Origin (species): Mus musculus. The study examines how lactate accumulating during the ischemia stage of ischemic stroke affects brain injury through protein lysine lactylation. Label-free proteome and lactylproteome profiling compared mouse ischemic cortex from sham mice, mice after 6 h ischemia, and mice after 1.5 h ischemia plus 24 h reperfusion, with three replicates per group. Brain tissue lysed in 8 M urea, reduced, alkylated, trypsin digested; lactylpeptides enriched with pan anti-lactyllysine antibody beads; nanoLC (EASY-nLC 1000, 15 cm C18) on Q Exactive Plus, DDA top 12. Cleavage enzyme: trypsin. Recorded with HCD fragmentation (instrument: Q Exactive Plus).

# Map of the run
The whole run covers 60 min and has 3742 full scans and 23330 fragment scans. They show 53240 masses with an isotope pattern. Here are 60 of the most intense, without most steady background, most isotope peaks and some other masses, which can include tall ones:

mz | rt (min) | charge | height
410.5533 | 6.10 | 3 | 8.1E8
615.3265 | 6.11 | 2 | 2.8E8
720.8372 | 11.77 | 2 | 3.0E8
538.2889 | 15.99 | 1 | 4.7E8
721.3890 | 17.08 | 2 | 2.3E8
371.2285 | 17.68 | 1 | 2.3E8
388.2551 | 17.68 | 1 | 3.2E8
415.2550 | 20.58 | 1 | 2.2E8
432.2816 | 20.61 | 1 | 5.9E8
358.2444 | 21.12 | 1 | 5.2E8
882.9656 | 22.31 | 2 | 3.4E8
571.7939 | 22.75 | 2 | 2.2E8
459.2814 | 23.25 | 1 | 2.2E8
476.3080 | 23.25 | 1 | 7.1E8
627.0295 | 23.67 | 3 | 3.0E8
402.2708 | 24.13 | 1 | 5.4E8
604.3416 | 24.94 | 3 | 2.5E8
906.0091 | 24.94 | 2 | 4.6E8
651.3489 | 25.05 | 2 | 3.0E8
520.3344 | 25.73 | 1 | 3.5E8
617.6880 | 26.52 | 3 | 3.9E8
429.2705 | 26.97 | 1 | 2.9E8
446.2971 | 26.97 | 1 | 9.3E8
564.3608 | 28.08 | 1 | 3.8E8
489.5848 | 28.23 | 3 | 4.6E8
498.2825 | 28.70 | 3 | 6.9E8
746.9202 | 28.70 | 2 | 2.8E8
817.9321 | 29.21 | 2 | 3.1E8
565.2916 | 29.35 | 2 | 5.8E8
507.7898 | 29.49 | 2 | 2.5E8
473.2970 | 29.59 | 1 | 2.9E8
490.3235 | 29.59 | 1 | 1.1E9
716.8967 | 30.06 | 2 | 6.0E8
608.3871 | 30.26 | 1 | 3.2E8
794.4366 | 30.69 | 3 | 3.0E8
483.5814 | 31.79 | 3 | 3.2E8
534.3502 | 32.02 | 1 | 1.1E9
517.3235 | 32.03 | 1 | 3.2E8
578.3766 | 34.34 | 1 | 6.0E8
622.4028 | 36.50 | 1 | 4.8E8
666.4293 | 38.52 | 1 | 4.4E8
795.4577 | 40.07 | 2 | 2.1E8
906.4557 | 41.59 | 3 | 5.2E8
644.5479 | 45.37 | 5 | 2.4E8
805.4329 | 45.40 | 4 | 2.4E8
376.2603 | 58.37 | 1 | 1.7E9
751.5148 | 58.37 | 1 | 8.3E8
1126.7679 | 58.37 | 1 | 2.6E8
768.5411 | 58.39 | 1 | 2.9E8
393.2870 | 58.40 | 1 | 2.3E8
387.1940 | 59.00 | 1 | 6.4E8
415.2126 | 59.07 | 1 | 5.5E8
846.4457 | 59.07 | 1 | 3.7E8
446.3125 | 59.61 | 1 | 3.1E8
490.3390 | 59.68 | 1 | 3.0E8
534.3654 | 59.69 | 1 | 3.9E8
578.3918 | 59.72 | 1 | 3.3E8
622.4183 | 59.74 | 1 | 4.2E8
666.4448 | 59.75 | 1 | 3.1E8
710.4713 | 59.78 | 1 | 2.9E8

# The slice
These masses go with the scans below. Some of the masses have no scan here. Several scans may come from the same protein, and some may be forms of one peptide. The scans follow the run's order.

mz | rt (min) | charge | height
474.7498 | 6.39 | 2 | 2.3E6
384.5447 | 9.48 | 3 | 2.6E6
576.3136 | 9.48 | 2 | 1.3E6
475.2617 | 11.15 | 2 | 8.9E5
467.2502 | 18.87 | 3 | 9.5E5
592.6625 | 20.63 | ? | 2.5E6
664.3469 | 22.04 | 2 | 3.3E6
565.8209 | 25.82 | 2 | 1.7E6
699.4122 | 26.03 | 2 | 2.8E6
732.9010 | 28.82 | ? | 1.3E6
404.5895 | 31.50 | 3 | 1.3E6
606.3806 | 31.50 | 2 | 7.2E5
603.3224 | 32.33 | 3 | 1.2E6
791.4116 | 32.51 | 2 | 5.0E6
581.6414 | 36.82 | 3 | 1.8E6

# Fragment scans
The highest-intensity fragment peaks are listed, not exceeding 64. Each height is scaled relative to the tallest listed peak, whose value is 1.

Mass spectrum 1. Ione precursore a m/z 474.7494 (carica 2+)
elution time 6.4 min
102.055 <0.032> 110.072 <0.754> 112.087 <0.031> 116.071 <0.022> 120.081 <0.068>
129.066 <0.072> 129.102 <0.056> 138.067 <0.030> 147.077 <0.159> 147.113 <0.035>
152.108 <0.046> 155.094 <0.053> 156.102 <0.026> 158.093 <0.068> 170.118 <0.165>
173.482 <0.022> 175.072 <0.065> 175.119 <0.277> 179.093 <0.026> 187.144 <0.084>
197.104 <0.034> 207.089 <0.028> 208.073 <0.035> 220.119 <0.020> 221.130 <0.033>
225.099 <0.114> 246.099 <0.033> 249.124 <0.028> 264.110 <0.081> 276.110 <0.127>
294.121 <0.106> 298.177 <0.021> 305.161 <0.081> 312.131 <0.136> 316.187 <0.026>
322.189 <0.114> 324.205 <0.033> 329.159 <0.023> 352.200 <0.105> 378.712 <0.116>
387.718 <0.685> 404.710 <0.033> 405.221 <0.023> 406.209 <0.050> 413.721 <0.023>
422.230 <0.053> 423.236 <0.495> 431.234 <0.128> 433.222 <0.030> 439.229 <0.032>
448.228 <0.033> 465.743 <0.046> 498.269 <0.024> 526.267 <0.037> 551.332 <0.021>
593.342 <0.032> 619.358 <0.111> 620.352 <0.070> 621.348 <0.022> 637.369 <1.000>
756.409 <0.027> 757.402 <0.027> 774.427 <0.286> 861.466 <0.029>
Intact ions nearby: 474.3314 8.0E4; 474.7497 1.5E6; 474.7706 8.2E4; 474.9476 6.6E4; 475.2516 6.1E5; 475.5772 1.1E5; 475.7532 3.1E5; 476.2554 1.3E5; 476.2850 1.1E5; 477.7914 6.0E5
Peptide: SSHK[+86.0368]TFR
Estimated confidence: very likely, 90%
Protein: Large ribosomal subunit protein eL39 (Rpl39, P62892)
Labelled peaks:
110.07,Imm-H
112.09,Imm-R-NH3
120.08,Imm-F
147.08,a_2
158.09,y_1-NH3
175.07,b_2
175.12,y_1
197.10,SH-CO internal
207.09,SH-H2O internal
221.13,TF-CO internal
225.10,SH internal
249.12,TF internal
294.12,b_3-H2O
298.18,K[+86.0368]T-H2O internal
305.16,y_2-NH3
312.13,b_3
316.19,K[+86.0368]T internal
322.19,y_2
324.21,HK[+86.0368]-CO internal
352.20,HK[+86.0368] internal
378.71,y_5-H2O 2+
387.72,y_5 2+
406.21,y_3-NH3
422.23,y_6-H2O 2+
423.24,y_3
431.23,y_6 2+
439.23,SHK[+86.0368] internal
465.74,precursor-H2O 2+
498.27,a_4
526.27,b_4
619.36,y_4-H2O
637.37,y_4
757.40,y_5-NH3
774.43,y_5
861.47,y_6

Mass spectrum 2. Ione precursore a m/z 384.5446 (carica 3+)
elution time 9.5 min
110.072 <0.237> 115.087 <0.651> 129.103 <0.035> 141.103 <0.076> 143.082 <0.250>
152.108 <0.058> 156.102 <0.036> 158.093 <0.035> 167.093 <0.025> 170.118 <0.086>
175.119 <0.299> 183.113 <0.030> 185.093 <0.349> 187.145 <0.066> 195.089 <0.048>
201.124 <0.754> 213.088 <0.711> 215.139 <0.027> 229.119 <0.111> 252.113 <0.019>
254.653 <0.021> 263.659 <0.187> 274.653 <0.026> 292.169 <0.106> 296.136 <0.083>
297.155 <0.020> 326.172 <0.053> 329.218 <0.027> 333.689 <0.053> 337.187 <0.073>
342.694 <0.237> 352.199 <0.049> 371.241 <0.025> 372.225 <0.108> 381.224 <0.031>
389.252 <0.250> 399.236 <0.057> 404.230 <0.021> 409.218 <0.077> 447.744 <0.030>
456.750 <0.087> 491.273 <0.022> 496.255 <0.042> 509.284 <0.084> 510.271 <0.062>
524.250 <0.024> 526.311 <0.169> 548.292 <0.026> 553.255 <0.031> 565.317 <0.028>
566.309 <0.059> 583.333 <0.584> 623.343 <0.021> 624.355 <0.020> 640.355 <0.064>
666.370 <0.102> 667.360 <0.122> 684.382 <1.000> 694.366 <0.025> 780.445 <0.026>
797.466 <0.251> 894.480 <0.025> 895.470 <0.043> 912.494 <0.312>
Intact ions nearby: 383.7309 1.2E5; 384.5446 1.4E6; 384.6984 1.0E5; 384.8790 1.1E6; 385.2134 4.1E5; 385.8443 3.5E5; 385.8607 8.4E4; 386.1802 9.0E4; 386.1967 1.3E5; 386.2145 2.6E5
Peptide: AAPDITGHK[+86.0368]R
Estimated confidence: very likely, 90%
Protein: Neuroplastin (Nptn, P97300)
Labelled peaks:
110.07,Imm-H
115.09,a_2
143.08,b_2
158.09,y_1-NH3
167.09,GH-CO internal
175.12,y_1
185.09,PD-CO internal
187.15,IT-CO internal
195.09,GH internal
201.12,DI-CO internal
213.09,PD internal
215.14,IT internal
229.12,DI internal
263.66,y_3 2+
292.17,y_4 2+
296.14,TGH internal
326.17,PDI internal
333.69,y_5-H2O 2+
337.19,y_8 3+
342.69,y_5 2+
352.20,HK[+86.0368] internal
371.24,y_2-H2O
372.23,y_2-NH3
389.25,y_2
399.24,y_6 2+
409.22,GHK[+86.0368] internal
447.74,y_7-H2O 2+
456.75,y_7 2+
509.28,y_3-NH3
510.27,TGHK[+86.0368] internal
526.31,y_3
566.31,y_4-NH3
583.33,y_4
666.37,y_5-H2O
667.36,y_5-NH3
684.38,y_5
780.45,y_6-NH3
797.47,y_6
894.48,y_7-H2O
895.47,y_7-NH3
912.49,y_7

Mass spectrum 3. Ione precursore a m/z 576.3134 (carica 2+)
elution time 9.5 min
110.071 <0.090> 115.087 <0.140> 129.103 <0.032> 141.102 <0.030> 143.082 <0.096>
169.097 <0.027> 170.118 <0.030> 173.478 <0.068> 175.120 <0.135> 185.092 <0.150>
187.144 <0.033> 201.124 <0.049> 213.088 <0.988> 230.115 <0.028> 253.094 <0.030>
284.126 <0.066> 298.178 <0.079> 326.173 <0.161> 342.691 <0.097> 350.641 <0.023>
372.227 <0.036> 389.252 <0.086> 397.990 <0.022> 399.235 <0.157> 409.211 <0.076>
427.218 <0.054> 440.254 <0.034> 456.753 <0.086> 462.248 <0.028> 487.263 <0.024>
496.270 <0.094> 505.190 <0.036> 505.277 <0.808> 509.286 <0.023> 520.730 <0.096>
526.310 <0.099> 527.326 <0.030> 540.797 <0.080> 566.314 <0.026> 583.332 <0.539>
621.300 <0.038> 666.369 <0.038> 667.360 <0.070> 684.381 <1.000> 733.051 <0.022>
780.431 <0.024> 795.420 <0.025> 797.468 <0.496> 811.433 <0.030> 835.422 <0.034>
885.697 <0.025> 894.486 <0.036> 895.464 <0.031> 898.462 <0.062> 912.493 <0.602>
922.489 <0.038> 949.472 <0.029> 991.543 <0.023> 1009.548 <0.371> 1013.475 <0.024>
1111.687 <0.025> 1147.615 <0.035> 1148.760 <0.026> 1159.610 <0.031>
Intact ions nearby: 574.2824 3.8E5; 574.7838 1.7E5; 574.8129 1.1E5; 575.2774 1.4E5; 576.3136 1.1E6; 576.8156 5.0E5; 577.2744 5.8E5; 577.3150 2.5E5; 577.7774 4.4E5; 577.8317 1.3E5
Same neutral mass as scan 2, in a different charge state and at about the same time. Recurring here: scan 2's y_3, y_4, y_5, y_5 2+, y_6, y_6 2+, y_7 and y_7 2+.
Peptide: AAPDITGHK[+86.0368]R
Estimated confidence: very likely, 90%
Protein: Neuroplastin (Nptn, P97300)
Labelled peaks:
110.07,Imm-H
115.09,a_2
141.10,AP-CO internal
143.08,b_2
169.10,AP internal
175.12,y_1
185.09,PD-CO internal
213.09,PD internal
284.13,APD internal
326.17,PDI internal
342.69,y_5 2+
372.23,y_2-NH3
389.25,y_2
399.24,y_6 2+
427.22,PDIT internal
456.75,y_7 2+
496.27,y_8-H2O 2+
505.28,y_8 2+
509.29,y_3-NH3
526.31,y_3
540.80,y_9 2+
583.33,y_4
621.30,PDITGH internal
666.37,y_5-H2O
667.36,y_5-NH3
684.38,y_5
780.43,y_6-NH3
797.47,y_6
894.49,y_7-H2O
895.46,y_7-NH3
912.49,y_7
991.54,y_8-H2O
1009.55,y_8

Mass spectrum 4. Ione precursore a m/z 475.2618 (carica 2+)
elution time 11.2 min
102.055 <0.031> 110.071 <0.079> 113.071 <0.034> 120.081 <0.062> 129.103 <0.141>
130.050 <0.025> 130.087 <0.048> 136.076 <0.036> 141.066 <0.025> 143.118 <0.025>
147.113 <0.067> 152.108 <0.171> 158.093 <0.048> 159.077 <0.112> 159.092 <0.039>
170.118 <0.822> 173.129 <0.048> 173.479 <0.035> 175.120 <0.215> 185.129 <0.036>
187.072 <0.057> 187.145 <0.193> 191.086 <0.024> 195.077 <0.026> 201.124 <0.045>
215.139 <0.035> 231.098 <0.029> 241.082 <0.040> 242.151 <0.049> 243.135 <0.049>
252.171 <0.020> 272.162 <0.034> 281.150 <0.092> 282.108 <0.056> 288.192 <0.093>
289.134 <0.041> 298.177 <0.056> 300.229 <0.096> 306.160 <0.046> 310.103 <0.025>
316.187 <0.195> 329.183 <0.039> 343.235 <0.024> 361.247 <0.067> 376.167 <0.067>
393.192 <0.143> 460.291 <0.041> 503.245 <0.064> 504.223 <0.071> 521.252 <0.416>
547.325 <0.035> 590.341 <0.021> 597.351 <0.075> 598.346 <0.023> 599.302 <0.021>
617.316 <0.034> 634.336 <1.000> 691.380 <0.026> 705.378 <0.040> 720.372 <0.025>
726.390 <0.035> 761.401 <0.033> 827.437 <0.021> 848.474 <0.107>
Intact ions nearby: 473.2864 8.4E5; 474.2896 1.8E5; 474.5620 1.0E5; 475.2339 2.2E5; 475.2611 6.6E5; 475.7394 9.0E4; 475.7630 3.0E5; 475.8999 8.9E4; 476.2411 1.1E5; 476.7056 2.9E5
Peptide: TK[+86.0368]IQSMR
Estimated confidence: very likely, 90%
Protein: Adenylate cyclase type 9 (Adcy9, P51830)
Labelled peaks:
158.09,y_1-NH3
175.12,y_1
242.15,IQ internal
288.19,a_2
289.13,y_2-NH3
298.18,b_2-H2O
306.16,y_2
316.19,b_2
329.18,IQS internal
376.17,y_3-NH3
393.19,y_3
503.25,y_4-H2O
504.22,y_4-NH3
521.25,y_4
617.32,y_5-NH3
634.34,y_5
848.47,y_6

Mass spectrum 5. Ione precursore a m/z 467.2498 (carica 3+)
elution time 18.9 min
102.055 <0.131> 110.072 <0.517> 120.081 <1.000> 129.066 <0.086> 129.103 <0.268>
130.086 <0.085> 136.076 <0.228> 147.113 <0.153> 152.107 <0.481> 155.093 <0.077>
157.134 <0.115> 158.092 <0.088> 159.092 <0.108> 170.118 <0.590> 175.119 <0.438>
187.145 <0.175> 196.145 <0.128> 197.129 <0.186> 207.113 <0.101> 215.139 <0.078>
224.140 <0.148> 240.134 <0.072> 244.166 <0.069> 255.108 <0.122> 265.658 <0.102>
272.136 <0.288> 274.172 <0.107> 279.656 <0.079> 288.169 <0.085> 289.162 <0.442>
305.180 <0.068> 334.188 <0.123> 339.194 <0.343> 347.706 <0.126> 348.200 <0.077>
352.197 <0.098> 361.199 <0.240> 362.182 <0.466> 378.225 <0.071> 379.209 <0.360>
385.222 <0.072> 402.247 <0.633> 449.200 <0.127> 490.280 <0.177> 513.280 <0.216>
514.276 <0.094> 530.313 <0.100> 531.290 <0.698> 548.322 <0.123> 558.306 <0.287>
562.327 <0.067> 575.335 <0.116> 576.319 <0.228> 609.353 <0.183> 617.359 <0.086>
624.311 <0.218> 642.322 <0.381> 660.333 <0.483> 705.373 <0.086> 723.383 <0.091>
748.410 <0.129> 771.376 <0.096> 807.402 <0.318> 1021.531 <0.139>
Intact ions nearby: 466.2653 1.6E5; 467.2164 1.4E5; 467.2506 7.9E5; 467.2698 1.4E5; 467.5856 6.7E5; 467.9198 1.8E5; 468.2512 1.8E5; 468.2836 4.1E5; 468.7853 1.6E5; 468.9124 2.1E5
Peptide: QIHK[+86.0368]FEELNR
Estimated confidence: very likely, 90%
Protein: Eukaryotic translation initiation factor 3 subunit L (Eif3l, Q8QZY1)
Labelled peaks:
102.06,Imm-E
110.07,Imm-H
120.08,Imm-F
158.09,y_1-NH3
175.12,y_1
224.14,b_2-H2O
272.14,y_2-NH3
288.17,b_4-H2O 2+
289.16,y_2
352.20,HK[+86.0368] internal
361.20,b_3-H2O
362.18,b_3-NH3
379.21,b_3
385.22,y_3-NH3
402.25,y_3
513.28,y_4-H2O
531.29,y_4
575.34,b_4-H2O
576.32,b_4-NH3
642.32,y_5-H2O
660.33,y_5
723.38,b_5-NH3
807.40,y_6
1021.53,y_7

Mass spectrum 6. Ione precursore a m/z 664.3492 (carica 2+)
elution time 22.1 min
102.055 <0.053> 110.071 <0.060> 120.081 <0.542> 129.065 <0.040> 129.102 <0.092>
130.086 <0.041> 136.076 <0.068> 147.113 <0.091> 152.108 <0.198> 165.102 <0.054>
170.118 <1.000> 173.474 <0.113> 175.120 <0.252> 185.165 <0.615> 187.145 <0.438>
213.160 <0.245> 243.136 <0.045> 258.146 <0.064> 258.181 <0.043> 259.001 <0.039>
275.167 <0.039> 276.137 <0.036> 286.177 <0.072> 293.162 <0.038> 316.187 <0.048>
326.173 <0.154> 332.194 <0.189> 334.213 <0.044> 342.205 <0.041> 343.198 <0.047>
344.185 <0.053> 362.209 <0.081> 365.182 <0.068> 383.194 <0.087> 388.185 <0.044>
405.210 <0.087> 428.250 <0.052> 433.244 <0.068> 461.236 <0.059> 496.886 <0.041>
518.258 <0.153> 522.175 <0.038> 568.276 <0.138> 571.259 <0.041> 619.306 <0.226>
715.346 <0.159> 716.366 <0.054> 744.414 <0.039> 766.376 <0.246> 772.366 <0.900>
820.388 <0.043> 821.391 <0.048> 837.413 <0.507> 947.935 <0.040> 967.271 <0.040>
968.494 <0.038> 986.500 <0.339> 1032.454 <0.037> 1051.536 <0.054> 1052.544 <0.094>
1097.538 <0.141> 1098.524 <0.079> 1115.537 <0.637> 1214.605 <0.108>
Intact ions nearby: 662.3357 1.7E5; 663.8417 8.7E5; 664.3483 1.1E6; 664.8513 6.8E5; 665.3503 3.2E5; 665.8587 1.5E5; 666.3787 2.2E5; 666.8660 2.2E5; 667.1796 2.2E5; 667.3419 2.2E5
Peptide: IVEK[+86.0368]GFYTER
Estimated confidence: very likely, 90%
Protein: Calcium/calmodulin-dependent protein kinase type 1 (Camk1, Q91YS8)
Labelled peaks:
102.06,Imm-E
120.08,Imm-F
136.08,Imm-Y
175.12,y_1
185.17,a_2
213.16,b_2
316.19,EK[+86.0368]-CO internal
326.17,EK[+86.0368]-H2O internal
342.21,b_3
344.19,EK[+86.0368] internal
388.19,y_3-NH3
405.21,y_3
568.28,y_4
715.35,y_5
772.37,y_6
968.49,y_7-H2O
986.50,y_7
1097.54,y_8-H2O
1098.52,y_8-NH3
1115.54,y_8
1214.61,y_9

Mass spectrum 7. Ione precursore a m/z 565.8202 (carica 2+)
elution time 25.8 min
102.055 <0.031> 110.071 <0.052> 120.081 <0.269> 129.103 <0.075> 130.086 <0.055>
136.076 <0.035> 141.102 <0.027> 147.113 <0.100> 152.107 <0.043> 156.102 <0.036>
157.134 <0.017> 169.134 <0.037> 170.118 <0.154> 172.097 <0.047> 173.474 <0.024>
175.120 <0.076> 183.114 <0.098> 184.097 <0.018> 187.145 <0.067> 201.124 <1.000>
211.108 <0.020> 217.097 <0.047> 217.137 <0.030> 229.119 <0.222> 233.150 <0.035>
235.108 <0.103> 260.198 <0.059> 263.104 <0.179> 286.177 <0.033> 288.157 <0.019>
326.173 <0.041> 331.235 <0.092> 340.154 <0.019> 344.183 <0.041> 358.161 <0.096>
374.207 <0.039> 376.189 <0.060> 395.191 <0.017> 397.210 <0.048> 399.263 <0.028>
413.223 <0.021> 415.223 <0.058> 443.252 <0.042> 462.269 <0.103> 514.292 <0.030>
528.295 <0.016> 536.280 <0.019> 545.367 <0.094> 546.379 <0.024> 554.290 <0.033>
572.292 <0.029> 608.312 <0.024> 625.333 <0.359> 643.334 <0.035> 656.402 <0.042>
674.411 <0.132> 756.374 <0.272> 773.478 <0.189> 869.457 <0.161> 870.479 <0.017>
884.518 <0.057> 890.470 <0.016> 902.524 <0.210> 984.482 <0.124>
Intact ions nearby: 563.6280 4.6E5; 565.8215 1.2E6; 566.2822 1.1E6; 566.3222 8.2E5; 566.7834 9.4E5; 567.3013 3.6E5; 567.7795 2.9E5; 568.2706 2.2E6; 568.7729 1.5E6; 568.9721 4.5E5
Peptide: DLEVEK[+86.0368]ALK
Estimated confidence: very likely, 90%
Protein: Adenylate cyclase type 9 (Adcy9, P51830)
Labelled peaks:
102.06,Imm-E
129.10,y_1-H2O
130.09,y_1-NH3
147.11,y_1
201.12,a_2
211.11,b_2-H2O
229.12,b_2
260.20,y_2
286.18,K[+86.0368]A internal
326.17,EK[+86.0368]-H2O internal
331.24,y_3
340.15,b_3-H2O
344.18,EK[+86.0368] internal
358.16,b_3
397.21,EK[+86.0368]A-H2O internal
399.26,K[+86.0368]AL internal
415.22,EK[+86.0368]A internal
443.25,y_7-NH3 2+
514.29,VEK[+86.0368]A internal
545.37,y_4
572.29,EVEK[+86.0368] internal
656.40,y_5-H2O
674.41,y_5
773.48,y_6
884.52,y_7-H2O
902.52,y_7

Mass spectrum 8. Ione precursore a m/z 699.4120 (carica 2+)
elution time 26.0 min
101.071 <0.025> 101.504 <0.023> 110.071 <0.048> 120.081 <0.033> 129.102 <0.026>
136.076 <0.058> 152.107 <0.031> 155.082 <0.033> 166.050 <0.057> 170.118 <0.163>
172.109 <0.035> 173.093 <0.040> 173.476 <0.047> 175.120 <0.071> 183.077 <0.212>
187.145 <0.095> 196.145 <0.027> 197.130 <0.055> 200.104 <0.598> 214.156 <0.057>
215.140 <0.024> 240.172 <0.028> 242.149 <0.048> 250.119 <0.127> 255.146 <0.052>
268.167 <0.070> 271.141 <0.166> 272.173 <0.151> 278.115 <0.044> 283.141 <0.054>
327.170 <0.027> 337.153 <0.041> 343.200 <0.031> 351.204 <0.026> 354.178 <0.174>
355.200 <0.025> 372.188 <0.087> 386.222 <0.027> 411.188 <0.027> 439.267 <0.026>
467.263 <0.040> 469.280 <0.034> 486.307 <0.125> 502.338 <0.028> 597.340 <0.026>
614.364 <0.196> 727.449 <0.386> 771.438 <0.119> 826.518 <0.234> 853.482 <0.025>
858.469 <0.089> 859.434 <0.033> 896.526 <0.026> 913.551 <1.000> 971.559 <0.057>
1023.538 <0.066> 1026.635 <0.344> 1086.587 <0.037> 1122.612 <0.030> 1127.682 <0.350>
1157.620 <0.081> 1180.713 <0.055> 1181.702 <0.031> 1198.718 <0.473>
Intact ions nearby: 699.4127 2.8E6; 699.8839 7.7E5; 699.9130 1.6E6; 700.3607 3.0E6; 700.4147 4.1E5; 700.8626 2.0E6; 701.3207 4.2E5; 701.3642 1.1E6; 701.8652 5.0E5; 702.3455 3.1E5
Peptide: AQATISVLQK[+86.0368]PR
Estimated confidence: very likely, 90%
Protein: Neuroplastin (Nptn, P97300)
Labelled peaks:
101.07,Imm-Q
155.08,AT-H2O internal
172.11,a_2
173.09,AT internal
175.12,y_1
183.08,b_2-NH3
187.15,TI-CO internal
197.13,TI-H2O internal
200.10,b_2
214.16,LQ-CO internal
215.14,TI internal
242.15,LQ internal
255.15,y_2-NH3
271.14,b_3
272.17,y_2
343.20,QK[+86.0368] internal
354.18,b_4-H2O
372.19,b_4
467.26,b_5-H2O
469.28,y_3-NH3
486.31,y_3
597.34,y_4-NH3
614.36,y_4
727.45,y_5
826.52,y_6
896.53,y_7-NH3
913.55,y_7
1026.64,y_8
1127.68,y_9
1180.71,y_10-H2O
1181.70,y_10-NH3
1198.72,y_10

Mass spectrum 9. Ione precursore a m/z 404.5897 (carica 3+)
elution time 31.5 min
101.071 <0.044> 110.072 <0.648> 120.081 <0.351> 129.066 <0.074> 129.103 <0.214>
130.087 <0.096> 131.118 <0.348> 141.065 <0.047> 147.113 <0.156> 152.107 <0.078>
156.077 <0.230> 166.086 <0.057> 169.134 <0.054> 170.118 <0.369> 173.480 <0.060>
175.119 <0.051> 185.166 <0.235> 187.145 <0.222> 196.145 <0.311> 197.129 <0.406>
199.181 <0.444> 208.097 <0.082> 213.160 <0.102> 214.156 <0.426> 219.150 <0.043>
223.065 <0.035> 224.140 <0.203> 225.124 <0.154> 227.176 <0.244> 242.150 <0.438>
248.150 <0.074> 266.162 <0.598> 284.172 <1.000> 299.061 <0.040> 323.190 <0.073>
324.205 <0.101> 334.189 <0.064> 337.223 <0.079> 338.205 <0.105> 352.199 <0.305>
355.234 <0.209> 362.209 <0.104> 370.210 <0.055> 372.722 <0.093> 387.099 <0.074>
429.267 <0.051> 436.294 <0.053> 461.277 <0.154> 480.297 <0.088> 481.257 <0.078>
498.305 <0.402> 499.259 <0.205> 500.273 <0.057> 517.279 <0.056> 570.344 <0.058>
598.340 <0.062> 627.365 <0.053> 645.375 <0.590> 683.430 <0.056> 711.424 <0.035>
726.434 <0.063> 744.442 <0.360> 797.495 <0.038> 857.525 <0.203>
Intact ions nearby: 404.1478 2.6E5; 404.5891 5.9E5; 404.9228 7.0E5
Peptide: IQLLVFK[+86.0368]HK
Estimated confidence: very likely, 90%
Protein: Eukaryotic translation initiation factor 3 subunit L (Eif3l, Q8QZY1)
Labelled peaks:
101.07,Imm-Q
110.07,Imm-H
120.08,Imm-F
129.10,y_1-H2O
130.09,y_1-NH3
147.11,y_1
185.17,LV-CO internal
199.18,LL-CO internal
213.16,LV internal
214.16,a_2
224.14,b_2-H2O
225.12,b_2-NH3
227.18,LL internal
242.15,b_2
266.16,y_2-H2O
284.17,y_2
323.19,y_4 2+
324.21,K[+86.0368]H-CO internal
337.22,b_3-H2O
338.21,b_3-NH3
352.20,K[+86.0368]H internal
355.23,b_3
362.21,FK[+86.0368] internal
372.72,y_5 2+
429.27,y_6 2+
461.28,VFK[+86.0368] internal
480.30,y_3-H2O
498.31,y_3
598.34,VFK[+86.0368]H internal
627.37,y_4-H2O
645.38,y_4
744.44,y_5
857.53,y_6

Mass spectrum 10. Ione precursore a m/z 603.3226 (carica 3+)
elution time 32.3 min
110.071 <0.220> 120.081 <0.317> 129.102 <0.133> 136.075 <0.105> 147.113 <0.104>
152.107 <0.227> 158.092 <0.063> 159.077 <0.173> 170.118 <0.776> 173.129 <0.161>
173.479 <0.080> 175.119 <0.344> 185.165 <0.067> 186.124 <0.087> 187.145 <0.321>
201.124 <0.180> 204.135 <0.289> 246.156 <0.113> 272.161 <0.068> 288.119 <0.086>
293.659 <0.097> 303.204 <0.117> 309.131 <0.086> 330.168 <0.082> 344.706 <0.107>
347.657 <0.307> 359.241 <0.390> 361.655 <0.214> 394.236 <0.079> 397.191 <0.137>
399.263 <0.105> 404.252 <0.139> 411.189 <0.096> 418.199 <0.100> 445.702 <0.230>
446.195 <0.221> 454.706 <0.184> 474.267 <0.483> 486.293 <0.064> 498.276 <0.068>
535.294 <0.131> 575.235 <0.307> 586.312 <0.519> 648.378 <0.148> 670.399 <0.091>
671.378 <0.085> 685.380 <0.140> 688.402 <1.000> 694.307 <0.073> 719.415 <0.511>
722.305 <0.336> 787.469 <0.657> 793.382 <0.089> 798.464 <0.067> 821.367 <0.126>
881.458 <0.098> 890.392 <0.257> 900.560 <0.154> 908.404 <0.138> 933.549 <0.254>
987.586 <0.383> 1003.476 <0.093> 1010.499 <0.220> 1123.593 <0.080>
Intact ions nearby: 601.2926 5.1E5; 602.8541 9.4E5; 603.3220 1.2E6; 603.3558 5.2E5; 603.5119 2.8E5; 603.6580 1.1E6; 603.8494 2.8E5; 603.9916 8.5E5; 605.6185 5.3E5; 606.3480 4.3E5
Peptide: LLHGMK[+86.0368]DEIVPWQR
Estimated confidence: toss-up, 40%
Protein: Palmitoyl-protein thioesterase ABHD10, mitochondrial (Abhd10, Q6PE15), if the peptide is right
Labelled peaks:
110.07,Imm-H
158.09,y_1-NH3
175.12,y_1
293.66,y_4 2+
586.31,y_4
685.38,y_5
798.46,y_6
881.46,b_7
1010.50,b_8
1123.59,b_9

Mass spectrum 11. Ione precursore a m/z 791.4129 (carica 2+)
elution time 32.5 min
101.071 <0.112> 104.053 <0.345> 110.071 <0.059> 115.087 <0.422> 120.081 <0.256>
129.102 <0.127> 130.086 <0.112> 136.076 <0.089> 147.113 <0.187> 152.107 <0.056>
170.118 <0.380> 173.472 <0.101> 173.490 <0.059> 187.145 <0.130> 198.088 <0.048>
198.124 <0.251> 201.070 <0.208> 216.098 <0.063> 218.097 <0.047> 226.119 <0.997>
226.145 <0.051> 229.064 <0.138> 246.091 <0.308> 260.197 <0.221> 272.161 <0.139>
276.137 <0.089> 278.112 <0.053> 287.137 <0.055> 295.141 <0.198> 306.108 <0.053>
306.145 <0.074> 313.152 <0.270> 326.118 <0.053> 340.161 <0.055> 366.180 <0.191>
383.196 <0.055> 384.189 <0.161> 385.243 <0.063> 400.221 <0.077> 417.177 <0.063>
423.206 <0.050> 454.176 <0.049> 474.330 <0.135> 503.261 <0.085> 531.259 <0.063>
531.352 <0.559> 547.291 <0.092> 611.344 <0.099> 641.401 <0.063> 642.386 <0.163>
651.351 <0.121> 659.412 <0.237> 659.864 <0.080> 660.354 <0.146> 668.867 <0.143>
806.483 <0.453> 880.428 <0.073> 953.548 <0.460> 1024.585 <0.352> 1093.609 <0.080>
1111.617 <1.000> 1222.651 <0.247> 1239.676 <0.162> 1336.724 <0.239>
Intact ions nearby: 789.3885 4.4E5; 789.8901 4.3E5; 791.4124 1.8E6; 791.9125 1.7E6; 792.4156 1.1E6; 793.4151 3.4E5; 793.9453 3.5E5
Peptide: MNPQSAFFQGK[+86.0368]LK
Estimated confidence: very likely, 90%
Protein: Sterol carrier protein 2 (Scp2, P32020)
Labelled peaks:
101.07,Imm-Q
104.05,Imm-M
120.08,Imm-F
129.10,y_1-H2O
130.09,y_1-NH3
147.11,y_1
198.09,QS-H2O internal
198.12,PQ-CO internal
216.10,QS internal
218.10,a_2
226.12,PQ internal
229.06,b_2-NH3
246.09,b_2
260.20,y_2
272.16,GK[+86.0368] internal
276.14,FQ internal
287.14,QSA internal
295.14,PQS-H2O internal
306.15,SAF internal
313.15,PQS internal
326.12,b_3-NH3
340.16,NPQ internal
366.18,AFF internal
384.19,PQSA internal
385.24,GK[+86.0368]L internal
400.22,QGK[+86.0368] internal
423.21,FFQ internal
454.18,b_4-NH3
474.33,y_3
531.26,PQSAF internal
531.35,y_4
547.29,FQGK[+86.0368] internal
642.39,y_5-NH3
659.41,y_5
659.86,y_11-H2O 2+
660.35,y_11-NH3 2+
668.87,y_11 2+
806.48,y_6
953.55,y_7
1024.59,y_8
1093.61,y_9-H2O
1111.62,y_9
1222.65,y_10-NH3
1239.68,y_10
1336.72,y_11

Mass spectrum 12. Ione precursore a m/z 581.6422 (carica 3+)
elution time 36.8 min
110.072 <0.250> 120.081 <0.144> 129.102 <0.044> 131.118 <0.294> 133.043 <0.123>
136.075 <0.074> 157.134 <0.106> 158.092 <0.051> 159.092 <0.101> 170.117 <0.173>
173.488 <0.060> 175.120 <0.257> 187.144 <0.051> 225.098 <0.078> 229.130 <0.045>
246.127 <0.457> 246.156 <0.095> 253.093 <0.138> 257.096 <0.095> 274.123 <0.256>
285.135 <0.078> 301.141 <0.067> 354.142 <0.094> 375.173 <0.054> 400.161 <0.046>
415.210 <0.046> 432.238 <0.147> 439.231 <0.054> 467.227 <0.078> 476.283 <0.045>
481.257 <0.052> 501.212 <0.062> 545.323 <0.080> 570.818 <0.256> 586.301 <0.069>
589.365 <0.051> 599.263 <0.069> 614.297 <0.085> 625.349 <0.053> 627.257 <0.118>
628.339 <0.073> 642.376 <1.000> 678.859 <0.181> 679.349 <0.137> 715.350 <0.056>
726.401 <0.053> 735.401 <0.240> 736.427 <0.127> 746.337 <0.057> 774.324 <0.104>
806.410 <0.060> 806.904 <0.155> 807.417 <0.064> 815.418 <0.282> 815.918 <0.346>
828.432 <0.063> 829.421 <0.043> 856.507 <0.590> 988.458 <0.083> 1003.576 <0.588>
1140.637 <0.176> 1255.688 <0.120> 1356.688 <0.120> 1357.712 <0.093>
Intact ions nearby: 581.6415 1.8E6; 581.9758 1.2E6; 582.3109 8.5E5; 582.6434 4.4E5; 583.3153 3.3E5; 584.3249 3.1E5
Peptide: IC[+57.0215]LTDHFK[+86.0368]PLWAR
Estimated confidence: very likely, 90%
Protein: Ubiquitin-fold modifier-conjugating enzyme 1 (Ufc1, Q9CR09)
Labelled peaks:
110.07,Imm-H
120.08,Imm-F
133.04,Imm-C(cam)
158.09,y_1-NH3
159.09,Imm-W
175.12,y_1
225.10,DH-CO internal
229.13,y_2-NH3
246.13,a_2
246.16,y_2
253.09,DH internal
274.12,b_2
285.14,HF internal
354.14,TDH internal
375.17,C[+57.0215]LT internal
400.16,DHF internal
415.21,y_3-NH3
432.24,y_3
467.23,LTDH internal
501.21,TDHF internal
545.32,y_4
570.82,y_8 2+
614.30,DHFK[+86.0368] internal
625.35,y_5-NH3
628.34,y_9 2+
642.38,y_5
678.86,y_10 2+
726.40,y_11-H2O 2+
735.40,y_11 2+
806.41,y_12-H2O 2+
806.90,y_12-NH3 2+
815.42,y_12 2+
815.92,y_12 2+ isotope
856.51,y_6
1003.58,y_7
1140.64,y_8

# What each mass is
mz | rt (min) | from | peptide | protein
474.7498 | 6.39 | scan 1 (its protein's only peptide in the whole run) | SSHK[+86.0368]TFR | Rpl39 (rests on one peptide)
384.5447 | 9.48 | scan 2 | AAPDITGHK[+86.0368]R | Nptn
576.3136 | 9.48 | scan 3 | AAPDITGHK[+86.0368]R | Nptn
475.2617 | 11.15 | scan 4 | TK[+86.0368]IQSMR | Adcy9
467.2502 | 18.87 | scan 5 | QIHK[+86.0368]FEELNR | Eif3l
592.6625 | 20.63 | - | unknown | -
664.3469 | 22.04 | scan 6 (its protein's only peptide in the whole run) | IVEK[+86.0368]GFYTER | Camk1 (rests on one peptide)
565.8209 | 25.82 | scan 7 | DLEVEK[+86.0368]ALK | Adcy9
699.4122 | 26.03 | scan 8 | AQATISVLQK[+86.0368]PR | Nptn
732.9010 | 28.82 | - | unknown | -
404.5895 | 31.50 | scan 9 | IQLLVFK[+86.0368]HK | Eif3l
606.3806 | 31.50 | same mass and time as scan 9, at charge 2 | IQLLVFK[+86.0368]HK | Eif3l
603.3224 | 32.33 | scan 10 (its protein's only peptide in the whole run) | LLHGMK[+86.0368]DEIVPWQR (only a guess) | Abhd10, if the peptide is right (rests on one peptide)
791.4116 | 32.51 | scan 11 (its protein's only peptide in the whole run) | MNPQSAFFQGK[+86.0368]LK | Scp2 (rests on one peptide)
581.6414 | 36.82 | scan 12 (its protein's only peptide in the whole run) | IC[+57.0215]LTDHFK[+86.0368]PLWAR | Ufc1 (rests on one peptide)

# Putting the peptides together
- Scans 2, 3 and 8: 2 peptides of Neuroplastin (Nptn, P97300). These scans cover residues 138-149 and 235-244 of its 397 residues.
- Scans 4 and 7: 2 peptides of Adenylate cyclase type 9 (Adcy9, P51830). These scans cover residues 322-330 and 1019-1025 of its 1353 residues.
- Scans 5 and 9: 2 peptides of Eukaryotic translation initiation factor 3 subunit L (Eif3l, Q8QZY1). These scans cover residues 488-496 and 546-555 of its 564 residues.